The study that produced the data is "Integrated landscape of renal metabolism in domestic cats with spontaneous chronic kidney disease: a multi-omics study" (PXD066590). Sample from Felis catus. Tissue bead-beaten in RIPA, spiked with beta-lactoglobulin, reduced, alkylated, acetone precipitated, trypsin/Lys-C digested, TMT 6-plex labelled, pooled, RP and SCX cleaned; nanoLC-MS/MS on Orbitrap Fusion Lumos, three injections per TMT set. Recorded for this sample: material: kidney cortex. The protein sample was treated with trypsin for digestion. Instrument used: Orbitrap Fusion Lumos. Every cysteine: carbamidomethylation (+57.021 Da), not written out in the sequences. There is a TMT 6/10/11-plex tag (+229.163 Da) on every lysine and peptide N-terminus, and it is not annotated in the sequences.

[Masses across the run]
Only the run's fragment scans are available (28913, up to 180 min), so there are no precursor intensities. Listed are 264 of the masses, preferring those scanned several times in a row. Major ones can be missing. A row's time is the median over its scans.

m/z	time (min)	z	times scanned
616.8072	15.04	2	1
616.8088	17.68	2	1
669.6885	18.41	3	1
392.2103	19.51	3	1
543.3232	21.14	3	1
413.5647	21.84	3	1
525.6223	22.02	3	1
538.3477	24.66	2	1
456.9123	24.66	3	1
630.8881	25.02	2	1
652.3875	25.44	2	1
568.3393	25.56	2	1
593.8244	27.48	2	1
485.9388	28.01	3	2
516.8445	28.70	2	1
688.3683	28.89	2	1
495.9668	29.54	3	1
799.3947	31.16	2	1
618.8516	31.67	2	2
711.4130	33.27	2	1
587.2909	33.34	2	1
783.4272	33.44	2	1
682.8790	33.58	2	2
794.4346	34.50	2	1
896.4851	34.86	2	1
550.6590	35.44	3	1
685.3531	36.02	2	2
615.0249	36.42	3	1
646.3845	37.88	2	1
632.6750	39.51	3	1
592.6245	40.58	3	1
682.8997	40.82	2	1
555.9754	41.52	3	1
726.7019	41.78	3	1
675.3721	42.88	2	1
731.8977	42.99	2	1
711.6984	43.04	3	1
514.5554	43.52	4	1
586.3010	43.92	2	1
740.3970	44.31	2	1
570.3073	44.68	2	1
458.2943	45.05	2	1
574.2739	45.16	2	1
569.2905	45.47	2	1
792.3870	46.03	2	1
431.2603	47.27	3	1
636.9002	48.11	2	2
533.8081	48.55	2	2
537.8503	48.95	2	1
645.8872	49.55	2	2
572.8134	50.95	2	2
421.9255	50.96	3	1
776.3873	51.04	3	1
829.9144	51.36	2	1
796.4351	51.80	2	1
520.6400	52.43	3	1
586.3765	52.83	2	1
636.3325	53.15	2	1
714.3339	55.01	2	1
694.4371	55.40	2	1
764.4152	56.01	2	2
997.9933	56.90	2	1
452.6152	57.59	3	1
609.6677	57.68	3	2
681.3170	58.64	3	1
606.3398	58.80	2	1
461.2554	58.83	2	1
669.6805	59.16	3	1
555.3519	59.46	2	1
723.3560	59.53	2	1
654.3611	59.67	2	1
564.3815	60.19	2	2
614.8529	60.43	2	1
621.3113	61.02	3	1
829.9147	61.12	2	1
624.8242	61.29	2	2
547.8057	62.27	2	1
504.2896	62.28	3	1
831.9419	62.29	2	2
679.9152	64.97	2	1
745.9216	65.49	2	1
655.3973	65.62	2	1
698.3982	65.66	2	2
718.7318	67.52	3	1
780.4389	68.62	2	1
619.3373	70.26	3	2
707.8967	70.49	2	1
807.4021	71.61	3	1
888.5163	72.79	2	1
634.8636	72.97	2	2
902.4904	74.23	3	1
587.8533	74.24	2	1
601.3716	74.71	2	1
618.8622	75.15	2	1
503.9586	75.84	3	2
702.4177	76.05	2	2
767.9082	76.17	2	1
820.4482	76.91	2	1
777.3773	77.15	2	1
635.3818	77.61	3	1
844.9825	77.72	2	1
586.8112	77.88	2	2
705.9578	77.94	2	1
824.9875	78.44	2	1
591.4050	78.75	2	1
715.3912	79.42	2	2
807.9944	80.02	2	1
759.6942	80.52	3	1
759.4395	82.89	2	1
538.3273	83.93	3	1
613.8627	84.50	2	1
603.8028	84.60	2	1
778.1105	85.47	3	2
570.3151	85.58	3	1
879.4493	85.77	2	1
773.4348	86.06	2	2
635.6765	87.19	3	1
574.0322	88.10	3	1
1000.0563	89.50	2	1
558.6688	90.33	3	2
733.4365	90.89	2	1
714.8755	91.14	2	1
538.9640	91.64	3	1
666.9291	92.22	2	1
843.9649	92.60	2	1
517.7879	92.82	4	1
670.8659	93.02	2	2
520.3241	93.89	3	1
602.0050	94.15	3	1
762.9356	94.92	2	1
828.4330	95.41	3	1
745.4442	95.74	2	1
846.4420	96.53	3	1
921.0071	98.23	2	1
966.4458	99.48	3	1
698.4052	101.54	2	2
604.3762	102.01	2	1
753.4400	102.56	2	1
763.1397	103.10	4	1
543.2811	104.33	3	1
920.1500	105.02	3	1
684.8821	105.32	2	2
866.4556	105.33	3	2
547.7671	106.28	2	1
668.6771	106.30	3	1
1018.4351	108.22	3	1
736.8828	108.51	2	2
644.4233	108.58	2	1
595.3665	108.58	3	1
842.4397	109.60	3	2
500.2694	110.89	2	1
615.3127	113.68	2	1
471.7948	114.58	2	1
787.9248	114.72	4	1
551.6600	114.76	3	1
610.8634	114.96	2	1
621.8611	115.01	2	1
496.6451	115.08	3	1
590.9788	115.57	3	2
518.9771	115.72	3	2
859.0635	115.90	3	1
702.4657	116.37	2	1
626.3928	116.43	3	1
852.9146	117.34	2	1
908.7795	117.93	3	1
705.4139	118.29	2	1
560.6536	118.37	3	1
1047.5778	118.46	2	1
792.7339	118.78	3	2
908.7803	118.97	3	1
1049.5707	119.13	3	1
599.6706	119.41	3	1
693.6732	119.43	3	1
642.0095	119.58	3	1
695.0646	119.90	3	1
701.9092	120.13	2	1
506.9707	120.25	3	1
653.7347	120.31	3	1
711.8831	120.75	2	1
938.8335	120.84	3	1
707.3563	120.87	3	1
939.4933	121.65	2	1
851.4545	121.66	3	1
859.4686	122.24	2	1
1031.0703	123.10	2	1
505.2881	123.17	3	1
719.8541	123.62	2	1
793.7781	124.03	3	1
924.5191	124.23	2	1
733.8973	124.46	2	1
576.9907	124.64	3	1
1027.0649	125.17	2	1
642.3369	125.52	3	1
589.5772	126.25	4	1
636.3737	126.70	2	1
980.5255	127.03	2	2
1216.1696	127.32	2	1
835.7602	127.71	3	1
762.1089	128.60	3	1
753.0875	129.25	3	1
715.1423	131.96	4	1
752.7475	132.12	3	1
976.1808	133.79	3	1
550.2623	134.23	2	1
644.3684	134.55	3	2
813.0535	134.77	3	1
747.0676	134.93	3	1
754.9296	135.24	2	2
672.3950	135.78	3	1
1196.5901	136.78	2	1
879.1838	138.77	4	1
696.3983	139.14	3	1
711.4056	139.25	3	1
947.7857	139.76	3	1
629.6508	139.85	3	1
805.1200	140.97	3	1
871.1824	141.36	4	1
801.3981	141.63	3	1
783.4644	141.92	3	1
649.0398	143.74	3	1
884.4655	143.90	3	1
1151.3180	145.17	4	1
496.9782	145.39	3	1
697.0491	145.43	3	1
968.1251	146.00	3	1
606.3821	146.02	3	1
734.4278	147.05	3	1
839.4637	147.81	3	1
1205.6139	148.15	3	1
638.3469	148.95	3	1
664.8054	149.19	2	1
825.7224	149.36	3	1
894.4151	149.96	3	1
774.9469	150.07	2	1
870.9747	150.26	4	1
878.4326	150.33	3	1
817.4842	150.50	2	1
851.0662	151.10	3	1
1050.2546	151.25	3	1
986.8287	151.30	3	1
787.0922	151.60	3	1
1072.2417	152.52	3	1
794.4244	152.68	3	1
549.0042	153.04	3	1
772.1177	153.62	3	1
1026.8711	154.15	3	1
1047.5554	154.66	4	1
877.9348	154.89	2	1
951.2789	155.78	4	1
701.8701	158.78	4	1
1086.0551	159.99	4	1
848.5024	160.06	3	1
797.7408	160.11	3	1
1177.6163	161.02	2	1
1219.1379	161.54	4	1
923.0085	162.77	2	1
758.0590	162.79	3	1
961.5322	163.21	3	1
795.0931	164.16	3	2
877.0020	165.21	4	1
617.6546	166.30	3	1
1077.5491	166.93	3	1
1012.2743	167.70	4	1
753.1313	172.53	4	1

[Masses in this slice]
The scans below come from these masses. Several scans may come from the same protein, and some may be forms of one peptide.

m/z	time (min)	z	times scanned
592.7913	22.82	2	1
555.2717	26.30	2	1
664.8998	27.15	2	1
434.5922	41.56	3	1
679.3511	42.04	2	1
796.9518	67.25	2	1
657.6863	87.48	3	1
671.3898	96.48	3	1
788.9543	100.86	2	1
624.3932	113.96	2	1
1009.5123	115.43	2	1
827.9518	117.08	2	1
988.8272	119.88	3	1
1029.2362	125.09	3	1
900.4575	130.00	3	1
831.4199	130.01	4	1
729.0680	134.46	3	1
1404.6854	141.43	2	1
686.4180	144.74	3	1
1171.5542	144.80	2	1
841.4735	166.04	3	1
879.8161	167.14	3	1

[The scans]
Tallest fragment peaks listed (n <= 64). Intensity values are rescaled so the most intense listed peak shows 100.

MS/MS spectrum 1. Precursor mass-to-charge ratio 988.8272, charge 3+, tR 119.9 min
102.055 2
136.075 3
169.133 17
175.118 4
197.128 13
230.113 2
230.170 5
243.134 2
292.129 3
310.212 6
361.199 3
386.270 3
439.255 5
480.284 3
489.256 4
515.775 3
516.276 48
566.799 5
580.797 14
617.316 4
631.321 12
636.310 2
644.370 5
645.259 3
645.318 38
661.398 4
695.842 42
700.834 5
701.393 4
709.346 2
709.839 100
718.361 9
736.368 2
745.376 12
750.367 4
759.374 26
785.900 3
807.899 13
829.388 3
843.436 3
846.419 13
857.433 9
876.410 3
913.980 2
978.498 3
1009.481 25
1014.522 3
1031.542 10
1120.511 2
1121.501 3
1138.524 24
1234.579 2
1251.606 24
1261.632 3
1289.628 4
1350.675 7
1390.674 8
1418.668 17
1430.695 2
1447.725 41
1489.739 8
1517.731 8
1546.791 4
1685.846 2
Assignment: RQFGPTDEEEVPVLEYQTQQWR
Reliability: 0.99
Lower-ranked matches: none found
Protein: Acyl-coenzyme A oxidase (ACOX3, A0ABI7Z2U2)
Fragment ions: 175.118 (y1 +R), 361.199 (y2 +W), 489.256 (y3 +Q), 617.316 (y4 +Q), 718.361 (y5 +T), 846.419 (y6 +Q), 1009.481 (y7 +Y), 1138.524 (y8 +E), 1251.606 (y9 +L), 1350.675 (y10 +V), 1447.725 (y11 +P), 1546.791 (y12 +V), 386.270 (b1 +R), 661.398 (b3 +QF), 1031.542 (b7), 516.276 (b7++), 580.797 (b8++ +E), 1289.628 (b9 +E), 645.318 (b9++), 1418.668 (b10 +E), 709.839 (b10++), 1517.731 (b11 +V), 759.374 (b11++), 807.899 (b12++ +P), 857.433 (b13++ +V), 913.980 (b14++ +L), 978.498 (b15++ +E), 829.388 (y6-NH3), 1120.511 (y8-H2O), 1121.501 (y8-NH3), 1234.579 (y9-NH3), 1430.695 (y11-NH3), 644.370 (b3-NH3), 701.393 (b4-NH3), 1014.522 (b7-NH3), 636.310 (b9-H2O++), 700.834 (b10-H2O++), 750.367 (b11-H2O++), 1261.632 (a9), 1390.674 (a10), 1489.739 (a11), 169.133 (int(VP-CO)), 197.128 (int(VP)), 230.113 (int(QT)), 243.134 (int(LE)), 292.129 (int(YQ)), 310.212 (int(PVL)), 439.255 (int(PVLE)), 102.055 (imm. E), 136.075 (imm. Y), 230.170 (whole tag)

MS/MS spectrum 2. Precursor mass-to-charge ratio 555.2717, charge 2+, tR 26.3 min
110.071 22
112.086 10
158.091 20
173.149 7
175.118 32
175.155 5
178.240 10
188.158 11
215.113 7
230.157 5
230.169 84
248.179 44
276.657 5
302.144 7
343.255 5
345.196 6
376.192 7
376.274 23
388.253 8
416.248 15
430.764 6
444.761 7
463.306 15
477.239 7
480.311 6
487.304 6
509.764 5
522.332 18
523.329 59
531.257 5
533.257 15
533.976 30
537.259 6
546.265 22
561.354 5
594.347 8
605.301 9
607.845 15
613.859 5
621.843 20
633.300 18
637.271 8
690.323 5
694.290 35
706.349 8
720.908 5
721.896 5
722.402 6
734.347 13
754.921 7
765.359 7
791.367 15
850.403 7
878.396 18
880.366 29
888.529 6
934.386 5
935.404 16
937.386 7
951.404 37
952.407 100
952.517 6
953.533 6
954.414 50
Assignment: WGCTGSGR
Reliability: 0.99
Lower-ranked matches: none found
Protein: AB hydrolase-1 domain-containing protein (EPHX2, A0ABI7ZL20)
Fragment ions: 175.118 (y1 +R), 376.192 (y4 +GSG), 477.239 (y5 +T), 637.271 (y6 +C), 694.290 (y7 +G), 416.248 (b1 +W), 633.300 (b3 +GC), 734.347 (b4 +T), 791.367 (b5 +G), 878.396 (b6 +S), 158.091 (y1-NH3), 215.113 (y2-NH3), 302.144 (y3-NH3), 388.253 (a1), 605.301 (a3), 706.349 (a4), 850.403 (a6), 546.265 (precursor-H2O++), 112.086 (imm. R-NH3), 230.169 (whole tag)

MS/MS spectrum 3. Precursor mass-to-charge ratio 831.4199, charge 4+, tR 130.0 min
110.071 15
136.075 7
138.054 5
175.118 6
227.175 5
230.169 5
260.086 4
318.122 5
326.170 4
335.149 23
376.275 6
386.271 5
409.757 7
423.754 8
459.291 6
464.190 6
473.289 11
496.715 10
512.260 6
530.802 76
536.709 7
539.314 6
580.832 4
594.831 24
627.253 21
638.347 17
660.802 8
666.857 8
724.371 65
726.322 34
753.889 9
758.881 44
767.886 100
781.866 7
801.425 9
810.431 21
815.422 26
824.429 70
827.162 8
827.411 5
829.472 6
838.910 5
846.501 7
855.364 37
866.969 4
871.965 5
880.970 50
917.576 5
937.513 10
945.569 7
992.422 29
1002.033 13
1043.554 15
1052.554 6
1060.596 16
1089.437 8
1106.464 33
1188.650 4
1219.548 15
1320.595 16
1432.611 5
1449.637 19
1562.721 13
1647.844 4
Assignment: RPVTYVDQSGDSIIIETLNHEVYECR
Reliability: 0.99
Lower-ranked matches: none found
Protein: Amine oxidase (MAOA, A0ABI7VU70)
Fragment ions: 175.118 (y1 +R), 335.149 (y2 +C), 464.190 (y3 +E), 627.253 (y4 +Y), 726.322 (y5 +V), 855.364 (y6 +E), 992.422 (y7 +H), 496.715 (y7++), 1106.464 (y8 +N), 1219.548 (y9 +L), 1320.595 (y10 +T), 660.802 (y10++), 1449.637 (y11 +E), 1562.721 (y12 +I), 781.866 (y12++), 386.271 (b1 +R), 846.501 (b5), 423.754 (b5++), 945.569 (b6 +V), 473.289 (b6++), 1060.596 (b7 +D), 530.802 (b7++), 1188.650 (b8 +Q), 594.831 (b8++), 638.347 (b9++ +S), 666.857 (b10++ +G), 724.371 (b11++ +D), 767.886 (b12++ +S), 1647.844 (b13 +I), 824.429 (b13++), 880.970 (b14++ +I), 937.513 (b15++ +I), 1002.033 (b16++ +E), 1052.554 (b17++ +T), 318.122 (y2-NH3), 1089.437 (y8-NH3), 1432.611 (y11-NH3), 829.472 (b5-NH3), 758.881 (b12-H2O++), 815.422 (b13-H2O++), 871.965 (b14-H2O++), 917.576 (a6), 827.162 (precursor-NH3++++), 227.175 (int(II)), 260.086 (int(SGD)), 110.071 (imm. H), 136.075 (imm. Y), 230.169 (whole tag), 827.411 (precursor-NH3++++ M+1)

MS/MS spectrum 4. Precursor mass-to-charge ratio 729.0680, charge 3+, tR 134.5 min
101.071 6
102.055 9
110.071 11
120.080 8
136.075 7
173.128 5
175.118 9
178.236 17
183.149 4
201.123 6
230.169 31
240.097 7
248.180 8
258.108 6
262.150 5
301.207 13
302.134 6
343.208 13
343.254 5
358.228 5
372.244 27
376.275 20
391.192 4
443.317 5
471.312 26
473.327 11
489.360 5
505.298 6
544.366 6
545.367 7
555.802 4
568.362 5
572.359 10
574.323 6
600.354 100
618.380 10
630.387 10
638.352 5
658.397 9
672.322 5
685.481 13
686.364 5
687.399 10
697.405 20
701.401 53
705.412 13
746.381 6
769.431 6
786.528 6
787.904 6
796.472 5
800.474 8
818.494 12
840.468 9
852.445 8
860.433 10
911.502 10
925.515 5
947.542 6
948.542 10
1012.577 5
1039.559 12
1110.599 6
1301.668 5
Assignment: QFLSLEQAGAAAAQNLPAR
Reliability: 0.99
Lower-ranked matches: none found
Protein: A-kinase anchor protein 2 C-terminal domain-containing protein (MISP, A0ABI8A4P2)
Fragment ions: 175.118 (y1 +R), 343.208 (y3 +PA), 769.431 (y7), 840.468 (y8 +A), 911.502 (y9 +A), 1039.559 (y11 +GA), 1110.599 (y12 +A), 555.802 (y12++), 358.228 (b1 +Q), 505.298 (b2 +F), 618.380 (b3 +L), 705.412 (b4 +S), 818.494 (b5 +L), 947.542 (b6 +E), 687.399 (b4-H2O), 101.071 (imm. Q), 102.055 (imm. E), 120.080 (imm. F), 230.169 (whole tag)

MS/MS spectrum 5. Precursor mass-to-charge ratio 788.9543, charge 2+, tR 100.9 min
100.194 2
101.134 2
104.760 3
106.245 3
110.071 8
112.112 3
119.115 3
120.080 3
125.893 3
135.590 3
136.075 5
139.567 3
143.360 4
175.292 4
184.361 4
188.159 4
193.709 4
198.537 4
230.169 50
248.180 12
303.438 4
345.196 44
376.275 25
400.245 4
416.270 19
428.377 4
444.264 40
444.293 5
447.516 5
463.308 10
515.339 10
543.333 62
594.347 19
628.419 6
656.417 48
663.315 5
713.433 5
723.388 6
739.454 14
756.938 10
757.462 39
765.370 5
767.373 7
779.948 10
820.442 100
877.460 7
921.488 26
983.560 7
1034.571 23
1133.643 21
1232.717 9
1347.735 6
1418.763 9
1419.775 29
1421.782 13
Assignment: DVVLTPEMSK
Reliability: 0.99
Lower-ranked matches: none found
Protein: AB hydrolase-1 domain-containing protein (EPHX2, A0ABI7ZL20)
Fragment ions: 376.275 (y1 +K), 463.308 (y2 +S), 594.347 (y3 +M), 723.388 (y4 +E), 820.442 (y5 +P), 921.488 (y6 +T), 1034.571 (y7 +L), 1133.643 (y8 +V), 1232.717 (y9 +V), 345.196 (b1 +D), 444.264 (b2 +V), 543.333 (b3 +V), 656.417 (b4 +L), 757.462 (b5 +T), 983.560 (b7 +PE), 739.454 (b5-H2O), 416.270 (a2), 515.339 (a3), 628.419 (a4), 779.948 (precursor-H2O++), 230.169 (whole tag)

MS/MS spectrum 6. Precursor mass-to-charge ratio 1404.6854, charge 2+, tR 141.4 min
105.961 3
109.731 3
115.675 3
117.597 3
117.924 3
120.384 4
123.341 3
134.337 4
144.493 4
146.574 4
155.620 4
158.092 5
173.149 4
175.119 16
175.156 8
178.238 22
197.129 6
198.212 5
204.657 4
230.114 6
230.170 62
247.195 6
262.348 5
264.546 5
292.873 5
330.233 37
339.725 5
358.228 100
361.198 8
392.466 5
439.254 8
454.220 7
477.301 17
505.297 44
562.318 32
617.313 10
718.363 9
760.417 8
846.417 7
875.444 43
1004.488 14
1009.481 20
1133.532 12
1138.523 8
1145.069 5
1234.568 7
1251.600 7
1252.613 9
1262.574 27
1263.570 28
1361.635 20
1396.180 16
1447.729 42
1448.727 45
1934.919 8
Compared with scan 1, the neutral mass is about 156.10 Da lighter. Shared peaks include that scan's y2, y4, y5, y6, y7, y8, y9 and y11. Shifted by that mass: that scan's b3 to 505.297 (b2 here), b7 to 875.444 (b6 here), b9 to 1133.532 (b8 here), b10 to 1262.574 (b9 here), b11 to 1361.635 (b10 here).
Assignment: QFGPTDEEEVPVLEYQTQQWR
Reliability: 0.99
Lower-ranked matches: none found
Protein: Acyl-coenzyme A oxidase (ACOX3, A0ABI7Z2U2)
Fragment ions: 175.119 (y1 +R), 361.198 (y2 +W), 617.313 (y4 +QQ), 718.363 (y5 +T), 846.417 (y6 +Q), 1009.481 (y7 +Y), 1138.523 (y8 +E), 1251.600 (y9 +L), 1447.729 (y11 +PV), 358.228 (b1 +Q), 505.297 (b2 +F), 562.318 (b3 +G), 760.417 (b5 +PT), 875.444 (b6 +D), 1004.488 (b7 +E), 1133.532 (b8 +E), 1262.574 (b9 +E), 1361.635 (b10 +V), 158.092 (y1-NH3), 330.233 (a1), 477.301 (a2), 1234.568 (a9), 1396.180 (precursor-NH3++), 197.129 (int(VP)), 230.114 (int(QT)), 439.254 (int(PVLE)), 230.170 (whole tag), 1252.613 (y9 M+1), 1263.570 (b9 M+1), 1448.727 (y11 M+1)

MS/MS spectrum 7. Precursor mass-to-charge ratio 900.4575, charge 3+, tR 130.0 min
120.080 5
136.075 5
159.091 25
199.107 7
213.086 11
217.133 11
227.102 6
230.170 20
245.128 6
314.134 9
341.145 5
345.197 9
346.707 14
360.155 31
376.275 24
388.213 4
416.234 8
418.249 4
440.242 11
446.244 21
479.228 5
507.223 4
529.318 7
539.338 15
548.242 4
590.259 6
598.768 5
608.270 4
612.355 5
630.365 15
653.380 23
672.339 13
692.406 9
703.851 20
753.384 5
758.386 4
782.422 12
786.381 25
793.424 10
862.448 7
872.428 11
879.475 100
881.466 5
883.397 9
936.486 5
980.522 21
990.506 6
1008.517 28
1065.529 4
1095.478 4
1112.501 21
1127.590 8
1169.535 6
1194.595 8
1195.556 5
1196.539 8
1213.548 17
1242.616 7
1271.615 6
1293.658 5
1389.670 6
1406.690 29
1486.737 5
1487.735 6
Assignment: GEITYSQWVPLMEEDCRK
Reliability: 0.99
Lower-ranked matches: none found
Protein: AB hydrolase-1 domain-containing protein (EPHX2, A0ABI7ZL20)
Fragment ions: 376.275 (y1 +K), 692.406 (y3 +CR), 346.707 (y3++), 1406.690 (y9), 703.851 (y9++), 753.384 (y10++ +V), 416.234 (b2 +GE), 529.318 (b3 +I), 630.365 (b4 +T), 793.424 (b5 +Y), 1008.517 (b7 +SQ), 1194.595 (b8 +W), 1293.658 (b9 +V), 1389.670 (y9-NH3), 612.355 (b4-H2O), 862.448 (b6-H2O), 990.506 (b7-H2O), 136.075 (imm. Y), 159.091 (imm. W), 230.170 (whole tag)
Another precursor seems to contribute: DTPENNPDTPFDFTPENYK (3+, m/z 900.43): 446.244 (b2), 539.338 (y2), 653.380 (y3), 672.339 (b4), 782.422 (y4), 786.381 (b5), 879.475 (y5), 980.522 (y6), 1112.501 (b8), 1127.590 (y7), 1213.548 (b9), 1242.616 (y8), 1486.737 (y10)

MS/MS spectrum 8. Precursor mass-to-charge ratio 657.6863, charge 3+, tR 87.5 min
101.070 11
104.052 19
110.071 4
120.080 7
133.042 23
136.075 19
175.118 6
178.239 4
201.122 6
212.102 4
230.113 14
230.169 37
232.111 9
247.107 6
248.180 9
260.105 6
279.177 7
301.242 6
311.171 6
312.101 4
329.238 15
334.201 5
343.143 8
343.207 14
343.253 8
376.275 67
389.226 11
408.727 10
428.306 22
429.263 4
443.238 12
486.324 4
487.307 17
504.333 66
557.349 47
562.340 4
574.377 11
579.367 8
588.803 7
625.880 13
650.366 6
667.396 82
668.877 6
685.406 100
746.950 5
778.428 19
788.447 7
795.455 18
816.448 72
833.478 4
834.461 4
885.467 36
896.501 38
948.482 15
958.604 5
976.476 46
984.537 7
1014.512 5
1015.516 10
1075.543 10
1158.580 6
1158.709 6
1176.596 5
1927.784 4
Assignment: VVEQMCVTQYQK
Reliability: 0.99
Lower-ranked matches: none found
Protein: Major prion protein (PRNP, O18754)
Fragment ions: 376.275 (y1 +K), 504.333 (y2 +Q), 667.396 (y3 +Y), 334.201 (y3++), 795.455 (y4 +Q), 896.501 (y5 +T), 329.238 (b1 +V), 428.306 (b2 +V), 557.349 (b3 +E), 685.406 (b4 +Q), 816.448 (b5 +M), 976.476 (b6 +C), 1075.543 (b7 +V), 1176.596 (b8 +T), 486.324 (y2-H2O), 487.307 (y2-NH3), 650.366 (y3-NH3), 778.428 (y4-NH3), 1158.580 (b8-H2O), 301.242 (a1), 788.447 (a5), 948.482 (a6), 201.122 (int(VT)), 212.102 (int(TQ-H2O)), 230.113 (int(TQ)), 232.111 (int(QM-CO)), 260.105 (int(QM)), 101.070 (imm. Q), 104.052 (imm. M), 133.042 (imm. C(cam)), 136.075 (imm. Y), 230.169 (whole tag)

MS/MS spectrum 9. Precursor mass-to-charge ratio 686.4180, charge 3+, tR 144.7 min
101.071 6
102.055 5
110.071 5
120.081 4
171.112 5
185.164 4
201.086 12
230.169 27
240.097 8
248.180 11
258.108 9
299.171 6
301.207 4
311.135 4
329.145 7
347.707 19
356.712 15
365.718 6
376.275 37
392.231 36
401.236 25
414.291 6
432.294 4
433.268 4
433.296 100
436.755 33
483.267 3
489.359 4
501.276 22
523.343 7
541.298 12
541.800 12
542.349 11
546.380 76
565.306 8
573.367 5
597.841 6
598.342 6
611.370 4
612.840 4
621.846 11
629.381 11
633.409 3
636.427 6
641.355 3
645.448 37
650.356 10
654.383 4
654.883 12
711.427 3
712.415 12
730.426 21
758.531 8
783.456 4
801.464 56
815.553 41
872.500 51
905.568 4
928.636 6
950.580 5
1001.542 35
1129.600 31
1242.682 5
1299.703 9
Assignment: ALQSTAAEQIGLVLGK
Reliability: 0.99
Lower-ranked matches: none found
Protein: Atypical kinase COQ8A, mitochondrial (COQ8A, A0ABI7WZK6)
Fragment ions: 376.275 (y1 +K), 433.296 (y2 +G), 546.380 (y3 +L), 645.448 (y4 +V), 758.531 (y5 +L), 815.553 (y6 +G), 928.636 (y7 +I), 301.207 (b1 +A), 414.291 (b2 +L), 542.349 (b3 +Q), 629.381 (b4 +S), 730.426 (b5 +T), 801.464 (b6 +A), 872.500 (b7 +A), 1001.542 (b8 +E), 1129.600 (b9 +Q), 1242.682 (b10 +I), 1299.703 (b11 +G), 611.370 (b4-H2O), 712.415 (b5-H2O), 783.456 (b6-H2O), 171.112 (int(IG)), 201.086 (int(AE)), 240.097 (int(EQ-H2O)), 258.108 (int(EQ)), 299.171 (int(QIG)), 311.135 (int(AEQ-H2O)), 329.145 (int(AEQ)), 101.071 (imm. Q), 102.055 (imm. E), 230.169 (whole tag)

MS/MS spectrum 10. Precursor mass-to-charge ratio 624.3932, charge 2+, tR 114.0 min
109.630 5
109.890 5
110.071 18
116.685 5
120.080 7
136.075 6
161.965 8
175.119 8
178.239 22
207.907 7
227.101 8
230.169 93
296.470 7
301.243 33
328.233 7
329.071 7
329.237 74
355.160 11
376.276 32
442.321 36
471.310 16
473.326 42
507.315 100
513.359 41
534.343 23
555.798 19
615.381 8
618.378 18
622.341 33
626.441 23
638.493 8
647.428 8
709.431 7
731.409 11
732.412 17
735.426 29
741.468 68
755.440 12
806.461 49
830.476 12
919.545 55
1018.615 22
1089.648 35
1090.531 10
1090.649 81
Assignment: VLALDMK
Reliability: 0.99
Lower-ranked matches: none found
Protein: AB hydrolase-1 domain-containing protein (EPHX2, A0ABI7ZL20)
Fragment ions: 376.276 (y1 +K), 507.315 (y2 +M), 622.341 (y3 +D), 735.426 (y4 +L), 806.461 (y5 +A), 919.545 (y6 +L), 329.237 (b1 +V), 442.321 (b2 +L), 513.359 (b3 +A), 626.441 (b4 +L), 741.468 (b5 +D), 301.243 (a1), 615.381 (precursor-H2O++), 230.169 (whole tag)
Another precursor seems to contribute: QLFHPEQLITGK (3+, m/z 623.70): 471.310 (b2), 534.343 (y3), 618.378 (b3), 647.428 (y4), 755.440 (b4)

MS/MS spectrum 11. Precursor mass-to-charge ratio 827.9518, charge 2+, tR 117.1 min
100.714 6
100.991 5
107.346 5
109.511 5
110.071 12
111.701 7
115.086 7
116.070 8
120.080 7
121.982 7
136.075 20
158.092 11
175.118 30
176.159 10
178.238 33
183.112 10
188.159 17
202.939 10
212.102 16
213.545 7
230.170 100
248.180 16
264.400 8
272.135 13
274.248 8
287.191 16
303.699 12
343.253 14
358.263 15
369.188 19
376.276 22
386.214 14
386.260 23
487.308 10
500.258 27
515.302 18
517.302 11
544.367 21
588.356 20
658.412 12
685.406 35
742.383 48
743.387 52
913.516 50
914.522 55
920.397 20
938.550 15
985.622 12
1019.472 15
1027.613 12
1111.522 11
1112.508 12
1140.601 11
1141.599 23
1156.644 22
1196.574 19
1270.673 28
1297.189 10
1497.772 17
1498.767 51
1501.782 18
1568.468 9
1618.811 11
Assignment: GVEGLIDIENPNR
Reliability: 0.99
Lower-ranked matches: none found
Protein: Casein kinase substrate phosphoprotein PP28 domain-containing protein (PDAP1, A0ABI7WC42)
Fragment ions: 175.118 (y1 +R), 386.214 (y3 +PN), 500.258 (y4 +N), 742.383 (y6 +IE), 1140.601 (y10), 287.191 (b1 +G), 386.260 (b2 +V), 515.302 (b3 +E), 685.406 (b5 +GL), 913.516 (b7 +ID), 158.092 (y1-NH3), 272.135 (y2-NH3), 369.188 (y3-NH3), 358.263 (a2), 487.308 (a3), 230.170 (whole tag), 914.522 (b7 M+1)

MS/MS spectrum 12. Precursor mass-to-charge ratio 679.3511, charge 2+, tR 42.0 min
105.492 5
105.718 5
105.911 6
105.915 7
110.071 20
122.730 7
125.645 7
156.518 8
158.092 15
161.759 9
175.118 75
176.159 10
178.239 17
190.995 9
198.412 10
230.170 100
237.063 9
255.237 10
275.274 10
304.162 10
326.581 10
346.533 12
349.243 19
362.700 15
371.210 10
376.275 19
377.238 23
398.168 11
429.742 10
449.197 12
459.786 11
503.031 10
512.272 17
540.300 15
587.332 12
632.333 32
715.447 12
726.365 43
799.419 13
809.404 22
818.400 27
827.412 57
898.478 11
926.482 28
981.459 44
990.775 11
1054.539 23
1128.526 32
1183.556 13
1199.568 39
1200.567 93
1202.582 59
Assignment: FYGETVQER
Reliability: 0.99
Lower-ranked matches: none found
Protein: Complex I assembly factor TIMMDC1, mitochondrial (A0ABI7Y7D1)
Fragment ions: 175.118 (y1 +R), 304.162 (y2 +E), 632.333 (y5 +TVQ), 818.400 (y7 +GE), 981.459 (y8 +Y), 377.238 (b1 +F), 540.300 (b2 +Y), 726.365 (b4 +GE), 827.412 (b5 +T), 926.482 (b6 +V), 1054.539 (b7 +Q), 158.092 (y1-NH3), 809.404 (b5-H2O), 349.243 (a1), 799.419 (a5), 230.170 (whole tag)

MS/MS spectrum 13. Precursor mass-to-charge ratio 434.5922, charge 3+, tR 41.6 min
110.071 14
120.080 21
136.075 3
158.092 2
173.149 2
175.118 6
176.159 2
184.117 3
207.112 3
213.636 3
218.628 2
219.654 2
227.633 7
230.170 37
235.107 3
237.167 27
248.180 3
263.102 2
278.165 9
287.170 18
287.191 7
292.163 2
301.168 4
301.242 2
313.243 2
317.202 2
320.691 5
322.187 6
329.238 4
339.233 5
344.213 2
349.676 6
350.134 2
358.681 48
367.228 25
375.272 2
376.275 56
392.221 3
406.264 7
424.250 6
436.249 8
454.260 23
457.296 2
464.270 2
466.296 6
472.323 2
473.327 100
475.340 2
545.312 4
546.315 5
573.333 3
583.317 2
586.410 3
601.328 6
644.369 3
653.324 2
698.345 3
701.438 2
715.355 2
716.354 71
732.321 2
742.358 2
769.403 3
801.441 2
Assignment: HSFDLPK
Reliability: 0.99
Lower-ranked matches: none found
Protein: Eukaryotic translation initiation factor 2A (EIF2A, A0ABI7WQC4)
Fragment ions: 376.275 (y1 +K), 473.327 (y2 +P), 237.167 (y2++), 586.410 (y3 +L), 701.438 (y4 +D), 367.228 (b1 +H), 184.117 (b1++), 454.260 (b2 +S), 227.633 (b2++), 601.328 (b3 +F), 301.168 (b3++), 716.354 (b4 +D), 358.681 (b4++), 436.249 (b2-H2O), 218.628 (b2-H2O++), 583.317 (b3-H2O), 292.163 (b3-H2O++), 698.345 (b4-H2O), 349.676 (b4-H2O++), 339.233 (a1), 573.333 (a3), 207.112 (int(SF-CO)), 235.107 (int(SF)), 263.102 (int(FD)), 350.134 (int(SFD)), 110.071 (imm. H), 120.080 (imm. F), 230.170 (whole tag)

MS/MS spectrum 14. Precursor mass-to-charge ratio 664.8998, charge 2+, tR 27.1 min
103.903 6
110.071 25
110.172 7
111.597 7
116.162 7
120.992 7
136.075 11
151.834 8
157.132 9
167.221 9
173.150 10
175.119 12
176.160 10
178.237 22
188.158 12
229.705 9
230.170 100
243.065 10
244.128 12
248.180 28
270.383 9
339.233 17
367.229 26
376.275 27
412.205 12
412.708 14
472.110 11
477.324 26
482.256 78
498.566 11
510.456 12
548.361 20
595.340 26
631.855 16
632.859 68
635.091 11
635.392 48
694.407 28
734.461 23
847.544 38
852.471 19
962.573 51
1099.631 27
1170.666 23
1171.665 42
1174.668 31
Assignment: HDLVSATK
Reliability: 0.99
Lower-ranked matches: none found
Protein: Inter-alpha-trypsin inhibitor heavy chain 2 (ITIH2, A0ABI7Y5K4)
Fragment ions: 376.275 (y1 +K), 477.324 (y2 +T), 548.361 (y3 +A), 635.392 (y4 +S), 734.461 (y5 +V), 847.544 (y6 +L), 962.573 (y7 +D), 367.229 (b1 +H), 482.256 (b2 +D), 595.340 (b3 +L), 694.407 (b4 +V), 852.471 (b6 +SA), 339.233 (a1), 110.071 (imm. H), 230.170 (whole tag)

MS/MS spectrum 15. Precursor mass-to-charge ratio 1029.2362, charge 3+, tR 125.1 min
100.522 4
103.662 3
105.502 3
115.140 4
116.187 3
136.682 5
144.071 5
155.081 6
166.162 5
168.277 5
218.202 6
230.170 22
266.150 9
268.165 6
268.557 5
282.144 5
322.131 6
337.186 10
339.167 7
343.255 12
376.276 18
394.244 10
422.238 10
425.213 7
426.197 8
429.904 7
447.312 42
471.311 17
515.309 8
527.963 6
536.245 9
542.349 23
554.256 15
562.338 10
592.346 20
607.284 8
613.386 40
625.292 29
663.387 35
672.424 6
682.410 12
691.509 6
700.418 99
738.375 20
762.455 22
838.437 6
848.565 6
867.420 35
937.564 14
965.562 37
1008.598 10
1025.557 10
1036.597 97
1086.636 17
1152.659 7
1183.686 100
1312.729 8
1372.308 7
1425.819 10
Assignment: LQAASPPAAPPSGSQALEPGPGLVTDAK
Reliability: 0.99
Lower-ranked matches: none found
Protein: cAMP-dependent protein kinase type II-alpha regulatory subunit (PRKAR2A, A0ABI8AAM4)
Fragment ions: 376.276 (y1 +K), 447.312 (y2 +A), 562.338 (y3 +D), 663.387 (y4 +T), 762.455 (y5 +V), 515.309 (y8++ +PGL), 1086.636 (y9 +G), 1183.686 (y10 +P), 592.346 (y10++), 1312.729 (y11 +E), 1425.819 (y12 +L), 1025.557 (y19++), 343.255 (b1 +L), 471.311 (b2 +Q), 542.349 (b3 +A), 613.386 (b4 +A), 700.418 (b5 +S), 965.562 (b8 +PPA), 1036.597 (b9 +A), 682.410 (b5-H2O), 672.424 (a5), 937.564 (a8), 1008.598 (a9), 155.081 (int(PG)), 266.150 (int(PPA)), 268.165 (int(PGL)), 282.144 (int(SPP)), 337.186 (int(PPAA)), 339.167 (int(PPSG)), 422.238 (int(PGPGL)), 426.197 (int(PPSGS)), 554.256 (int(PPSGSQ)), 230.170 (whole tag)

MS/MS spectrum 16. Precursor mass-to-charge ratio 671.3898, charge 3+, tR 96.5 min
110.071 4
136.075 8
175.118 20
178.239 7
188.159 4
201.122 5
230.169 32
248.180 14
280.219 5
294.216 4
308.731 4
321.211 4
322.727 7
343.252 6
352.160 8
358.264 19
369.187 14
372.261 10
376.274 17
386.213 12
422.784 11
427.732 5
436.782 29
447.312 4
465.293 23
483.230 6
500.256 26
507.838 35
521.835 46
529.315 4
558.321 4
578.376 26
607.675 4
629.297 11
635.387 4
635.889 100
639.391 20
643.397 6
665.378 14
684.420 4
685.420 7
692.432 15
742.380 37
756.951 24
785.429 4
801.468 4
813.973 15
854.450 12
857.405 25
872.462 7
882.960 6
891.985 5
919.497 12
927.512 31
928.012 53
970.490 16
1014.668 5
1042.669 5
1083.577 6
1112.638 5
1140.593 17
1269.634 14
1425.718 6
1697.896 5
Against scan 11, the neutral mass is about 357.26 Da heavier. Shared peaks include that scan's y1, y3, y4, y6 and y10. Moved by the same mass: that scan's b5 to 1042.669 (b6 here).
Assignment: KGVEGLIDIENPNR
Reliability: 0.99
Lower-ranked matches: none found
Protein: Casein kinase substrate phosphoprotein PP28 domain-containing protein (PDAP1, A0ABI7WC42)
Fragment ions: 175.118 (y1 +R), 386.213 (y3 +PN), 500.256 (y4 +N), 629.297 (y5 +E), 742.380 (y6 +I), 857.405 (y7 +D), 970.490 (y8 +I), 1083.577 (y9 +L), 1140.593 (y10 +G), 1269.634 (y11 +E), 1425.718 (y13 +GV), 294.216 (b1++ +K), 322.727 (b2++ +G), 372.261 (b3++ +V), 436.782 (b4++ +E), 465.293 (b5++ +G), 1042.669 (b6 +L), 521.835 (b6++), 578.376 (b7++ +I), 635.889 (b8++ +D), 692.432 (b9++ +I), 756.951 (b10++ +E), 813.973 (b11++ +N), 369.187 (y3-NH3), 483.230 (y4-NH3), 1014.668 (a6), 665.378 (precursor-H2O+++), 230.169 (whole tag)

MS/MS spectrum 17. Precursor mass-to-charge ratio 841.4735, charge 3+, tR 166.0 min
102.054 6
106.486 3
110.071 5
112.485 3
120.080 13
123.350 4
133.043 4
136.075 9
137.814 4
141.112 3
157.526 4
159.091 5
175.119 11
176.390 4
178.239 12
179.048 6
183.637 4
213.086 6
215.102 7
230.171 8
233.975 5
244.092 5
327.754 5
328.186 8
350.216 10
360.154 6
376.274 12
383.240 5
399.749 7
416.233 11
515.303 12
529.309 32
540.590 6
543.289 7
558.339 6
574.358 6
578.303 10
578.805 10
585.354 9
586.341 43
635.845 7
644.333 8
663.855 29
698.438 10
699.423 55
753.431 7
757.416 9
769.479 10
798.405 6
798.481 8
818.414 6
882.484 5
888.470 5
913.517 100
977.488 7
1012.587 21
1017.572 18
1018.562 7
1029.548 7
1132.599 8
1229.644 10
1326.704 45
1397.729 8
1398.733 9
Assignment: DAVALVDVIAPPDFILDSPIGR
Reliability: 0.99
Lower-ranked matches: none found
Protein: Acyl-coenzyme A oxidase (ACOX3, A0ABI7Z2U2)
Fragment ions: 175.119 (y1 +R), 529.309 (y5), 644.333 (y6 +D), 757.416 (y7 +L), 1017.572 (y9 +FI), 1132.599 (y10 +D), 1229.644 (y11 +P), 1326.704 (y12 +P), 663.855 (y12++), 1397.729 (y13 +A), 416.233 (b2 +DA), 515.303 (b3 +V), 586.341 (b4 +A), 699.423 (b5 +L), 913.517 (b7 +VD), 1012.587 (b8 +V), 213.086 (int(PD)), 215.102 (int(VD)), 328.186 (int(LVD)), 360.154 (int(PDF)), 120.080 (imm. F), 230.171 (whole tag), 1398.733 (y13 M+1)

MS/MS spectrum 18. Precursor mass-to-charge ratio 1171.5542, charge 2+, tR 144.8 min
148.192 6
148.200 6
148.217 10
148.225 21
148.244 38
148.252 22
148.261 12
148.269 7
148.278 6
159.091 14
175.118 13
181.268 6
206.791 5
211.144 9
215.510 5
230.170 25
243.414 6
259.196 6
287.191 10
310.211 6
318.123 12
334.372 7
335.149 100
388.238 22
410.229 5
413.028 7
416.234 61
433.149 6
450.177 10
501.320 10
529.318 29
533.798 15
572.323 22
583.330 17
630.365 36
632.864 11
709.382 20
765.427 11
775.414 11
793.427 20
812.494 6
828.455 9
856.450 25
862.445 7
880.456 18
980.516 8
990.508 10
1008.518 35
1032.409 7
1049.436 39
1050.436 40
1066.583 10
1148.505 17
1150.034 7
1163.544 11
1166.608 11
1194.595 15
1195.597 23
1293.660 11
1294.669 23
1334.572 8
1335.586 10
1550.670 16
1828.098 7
Relative to scan 7, this peptide measures about 357.26 Da lighter. Recurring here: that scan's b2, b3, b4, b5, b7, b8 and b9. Moved by the same mass: scan 7's y3 to 335.149 (y2 here), y9 to 1049.436 (y8 here).
Assignment: GEITYSQWVPLMEEDCR
Reliability: 0.99
Lower-ranked matches: none found
Protein: AB hydrolase-1 domain-containing protein (EPHX2, A0ABI7ZL20)
Fragment ions: 175.118 (y1 +R), 335.149 (y2 +C), 450.177 (y3 +D), 1049.436 (y8), 1148.505 (y9 +V), 1334.572 (y10 +W), 287.191 (b1 +G), 416.234 (b2 +E), 529.318 (b3 +I), 630.365 (b4 +T), 793.427 (b5 +Y), 880.456 (b6 +S), 1008.518 (b7 +Q), 1194.595 (b8 +W), 1293.660 (b9 +V), 318.123 (y2-NH3), 433.149 (y3-NH3), 1032.409 (y8-NH3), 775.414 (b5-H2O), 862.445 (b6-H2O), 990.508 (b7-H2O), 259.196 (a1), 388.238 (a2), 501.320 (a3), 765.427 (a5), 980.516 (a7), 1166.608 (a8), 211.144 (int(PL)), 310.211 (int(VPL)), 159.091 (imm. W), 230.170 (whole tag), 1050.436 (y8 M+1), 1335.586 (y10 M+1)

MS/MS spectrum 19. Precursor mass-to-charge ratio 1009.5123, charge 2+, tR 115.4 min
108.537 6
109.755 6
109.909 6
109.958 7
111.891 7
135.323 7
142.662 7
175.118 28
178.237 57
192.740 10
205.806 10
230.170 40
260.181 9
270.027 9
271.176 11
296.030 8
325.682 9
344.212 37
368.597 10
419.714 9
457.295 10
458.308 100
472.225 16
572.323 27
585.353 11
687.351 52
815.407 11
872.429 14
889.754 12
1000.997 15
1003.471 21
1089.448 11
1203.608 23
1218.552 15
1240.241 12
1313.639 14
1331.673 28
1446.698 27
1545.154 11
Assignment: NIDDQGMTNINDGLLR
Reliability: 0.99
Lower-ranked matches: none found
Protein: Inter-alpha-trypsin inhibitor heavy chain H3 (ITIH3, A0ABI8ADJ3)
Fragment ions: 175.118 (y1 +R), 458.308 (y4 +GLL), 1203.608 (y11), 1331.673 (y12 +Q), 1446.698 (y13 +D), 344.212 (b1 +N), 457.295 (b2 +I), 572.323 (b3 +D), 687.351 (b4 +D), 815.407 (b5 +Q), 872.429 (b6 +G), 1003.471 (b7 +M), 1218.552 (b9 +TN), 271.176 (y2-NH3), 1313.639 (b10-H2O), 1000.997 (precursor-NH3++), 230.170 (whole tag)

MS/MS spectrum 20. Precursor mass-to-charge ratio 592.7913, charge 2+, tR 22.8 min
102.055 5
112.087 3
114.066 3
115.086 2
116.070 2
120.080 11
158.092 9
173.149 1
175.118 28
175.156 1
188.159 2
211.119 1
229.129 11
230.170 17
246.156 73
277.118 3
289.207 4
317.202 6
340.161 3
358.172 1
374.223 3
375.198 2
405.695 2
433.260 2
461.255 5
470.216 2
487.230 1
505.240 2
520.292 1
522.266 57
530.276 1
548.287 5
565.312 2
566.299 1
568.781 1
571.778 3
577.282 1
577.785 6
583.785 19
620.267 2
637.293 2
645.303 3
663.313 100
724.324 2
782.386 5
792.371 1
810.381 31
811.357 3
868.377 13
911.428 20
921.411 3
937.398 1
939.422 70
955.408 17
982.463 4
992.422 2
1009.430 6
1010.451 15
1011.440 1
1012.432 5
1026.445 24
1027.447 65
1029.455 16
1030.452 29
Assignment: SGSSDFEAR
Reliability: 0.99
Lower-ranked matches: none found
Protein: Acyl-coenzyme A oxidase (ACOX3, A0ABI7Z2U2)
Fragment ions: 175.118 (y1 +R), 246.156 (y2 +A), 375.198 (y3 +E), 522.266 (y4 +F), 637.293 (y5 +D), 724.324 (y6 +S), 811.357 (y7 +S), 868.377 (y8 +G), 317.202 (b1 +S), 374.223 (b2 +G), 461.255 (b3 +S), 548.287 (b4 +S), 663.313 (b5 +D), 810.381 (b6 +F), 939.422 (b7 +E), 158.092 (y1-NH3), 229.129 (y2-NH3), 358.172 (y3-NH3), 505.240 (y4-NH3), 620.267 (y5-NH3), 530.276 (b4-H2O), 645.303 (b5-H2O), 792.371 (b6-H2O), 921.411 (b7-H2O), 289.207 (a1), 433.260 (a3), 520.292 (a4), 782.386 (a6), 911.428 (a7), 583.785 (precursor-H2O++), 277.118 (int(FE)), 102.055 (imm. E), 112.087 (imm. R-NH3), 120.080 (imm. F), 230.170 (whole tag)

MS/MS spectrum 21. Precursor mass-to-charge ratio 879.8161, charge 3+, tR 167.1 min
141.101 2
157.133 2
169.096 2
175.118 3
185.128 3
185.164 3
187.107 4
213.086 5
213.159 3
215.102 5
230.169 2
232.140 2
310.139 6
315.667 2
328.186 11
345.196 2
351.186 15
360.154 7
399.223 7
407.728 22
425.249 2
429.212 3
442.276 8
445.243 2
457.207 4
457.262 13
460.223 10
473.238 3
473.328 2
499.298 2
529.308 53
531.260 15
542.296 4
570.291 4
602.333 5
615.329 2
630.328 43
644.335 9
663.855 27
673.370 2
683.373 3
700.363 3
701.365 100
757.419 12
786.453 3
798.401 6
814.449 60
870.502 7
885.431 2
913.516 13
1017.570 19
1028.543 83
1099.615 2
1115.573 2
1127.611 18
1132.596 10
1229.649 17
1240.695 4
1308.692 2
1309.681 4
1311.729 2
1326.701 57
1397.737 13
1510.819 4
Relative to scan 17, this peptide measures about 115.03 Da heavier. Shared peaks include scan 17's y6, y7, y9, y10, y11, y12, y12++ and y13. Shifted by that mass: that scan's b2 to 531.260 (b3 here), b3 to 630.328 (b4 here), b4 to 701.365 (b5 here), b5 to 814.449 (b6 here), b7 to 1028.543 (b8 here).
Assignment: DDAVALVDVIAPPDFILDSPIGR
Reliability: 0.99
Lower-ranked matches: none found
Protein: Acyl-coenzyme A oxidase (ACOX3, A0ABI7Z2U2)
Fragment ions: 175.118 (y1 +R), 232.140 (y2 +G), 442.276 (y4 +PI), 529.308 (y5 +S), 644.335 (y6 +D), 757.419 (y7 +L), 870.502 (y8 +I), 1017.570 (y9 +F), 1132.596 (y10 +D), 1229.649 (y11 +P), 615.329 (y11++), 1326.701 (y12 +P), 663.855 (y12++), 1397.737 (y13 +A), 1510.819 (y14 +I), 345.196 (b1 +D), 460.223 (b2 +D), 531.260 (b3 +A), 630.328 (b4 +V), 701.365 (b5 +A), 814.449 (b6 +L), 913.516 (b7 +V), 1028.543 (b8 +D), 1127.611 (b9 +V), 1240.695 (b10 +I), 1311.729 (b11 +A), 425.249 (y4-NH3), 1115.573 (y10-NH3), 1308.692 (y12-H2O), 1309.681 (y12-NH3), 602.333 (a4), 673.370 (a5), 786.453 (a6), 1099.615 (a9), 141.101 (int(AP-CO)), 157.133 (int(AL-CO)), 169.096 (int(AP)), 185.128 (int(AL)), 185.164 (int(LV-CO)), 187.107 (int(VD-CO)), 213.086 (int(PD)), 213.159 (int(LV)), 215.102 (int(VD)), 310.139 (int(PPD)), 328.186 (int(LVD)), 360.154 (int(PDF)), 399.223 (int(ALVD)), 457.207 (int(PPDF)), 473.238 (int(PDFI)), 570.291 (int(PPDFI)), 683.373 (int(PPDFIL)), 230.169 (whole tag)

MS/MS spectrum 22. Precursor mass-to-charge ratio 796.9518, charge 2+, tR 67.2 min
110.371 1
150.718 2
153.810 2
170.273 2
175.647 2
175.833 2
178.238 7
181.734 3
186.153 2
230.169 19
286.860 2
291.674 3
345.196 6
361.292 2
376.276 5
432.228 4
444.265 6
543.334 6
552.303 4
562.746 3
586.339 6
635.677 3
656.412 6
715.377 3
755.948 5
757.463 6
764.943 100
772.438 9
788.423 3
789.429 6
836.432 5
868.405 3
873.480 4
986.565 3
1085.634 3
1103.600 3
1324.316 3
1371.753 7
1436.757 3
Relative to scan 5, the neutral mass is about 16.00 Da heavier. Shared peaks include that scan's b1, b2, b3, b4, b5 and y1. Shifted by that mass: that scan's y5 to 836.432.
Assignment: DVVLTPEM(ox)SK
Reliability: 0.99
Lower-ranked matches: none found
Protein: AB hydrolase-1 domain-containing protein (EPHX2, A0ABI7ZL20)
Fragment ions: 376.276 (y1 +K), 836.432 (y5), 345.196 (b1 +D), 444.265 (b2 +V), 543.334 (b3 +V), 656.412 (b4 +L), 757.463 (b5 +T), 772.438 (y5-CH4SO), 873.480 (y6-CH4SO), 986.565 (y7-CH4SO), 1085.634 (y8-CH4SO), 788.423 (precursor-NH3++), 230.169 (whole tag)

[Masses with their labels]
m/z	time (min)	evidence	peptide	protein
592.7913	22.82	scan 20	SGSSDFEAR	ACOX3
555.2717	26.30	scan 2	WGCTGSGR	EPHX2
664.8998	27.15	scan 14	HDLVSATK	ITIH2
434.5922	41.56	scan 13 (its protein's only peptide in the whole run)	HSFDLPK	EIF2A (rests on one peptide)
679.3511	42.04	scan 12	FYGETVQER	Complex I assembly factor TIMMDC1, mitochondrial (A0ABI7Y7D1)
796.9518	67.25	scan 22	DVVLTPEM(ox)SK	EPHX2
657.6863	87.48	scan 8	VVEQMCVTQYQK	PRNP
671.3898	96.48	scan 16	KGVEGLIDIENPNR	PDAP1
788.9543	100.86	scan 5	DVVLTPEMSK	EPHX2
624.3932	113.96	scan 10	VLALDMK	EPHX2
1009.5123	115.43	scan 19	NIDDQGMTNINDGLLR	ITIH3
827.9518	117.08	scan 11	GVEGLIDIENPNR	PDAP1
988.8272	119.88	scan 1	RQFGPTDEEEVPVLEYQTQQWR	ACOX3
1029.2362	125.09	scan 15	LQAASPPAAPPSGSQALEPGPGLVTDAK	PRKAR2A
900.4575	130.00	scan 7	GEITYSQWVPLMEEDCRK	EPHX2
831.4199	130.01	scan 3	RPVTYVDQSGDSIIIETLNHEVYECR	MAOA
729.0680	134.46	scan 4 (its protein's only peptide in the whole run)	QFLSLEQAGAAAAQNLPAR	MISP (rests on one peptide)
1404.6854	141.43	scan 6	QFGPTDEEEVPVLEYQTQQWR	ACOX3
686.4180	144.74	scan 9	ALQSTAAEQIGLVLGK	COQ8A
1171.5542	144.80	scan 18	GEITYSQWVPLMEEDCR	EPHX2
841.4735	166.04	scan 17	DAVALVDVIAPPDFILDSPIGR	ACOX3
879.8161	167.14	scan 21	DDAVALVDVIAPPDFILDSPIGR	ACOX3

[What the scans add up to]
- Scans 1, 6, 17, 20 and 21: 5 peptides of Acyl-coenzyme A oxidase (ACOX3, A0ABI7Z2U2). These scans cover residues 334-355, 539-547 and 635-657 of its 700 residues.
- Scans 2, 5, 7, 10, 18 and 22: 5 peptides of AB hydrolase-1 domain-containing protein (EPHX2, A0ABI7ZL20). These scans cover residues 56-73, 287-293, 474-481 and 495-504 of its 554 residues.
- Scans 11 and 16: 2 peptides of Casein kinase substrate phosphoprotein PP28 domain-containing protein (PDAP1, A0ABI7WC42). These scans cover residues 184-197 of its 290 residues.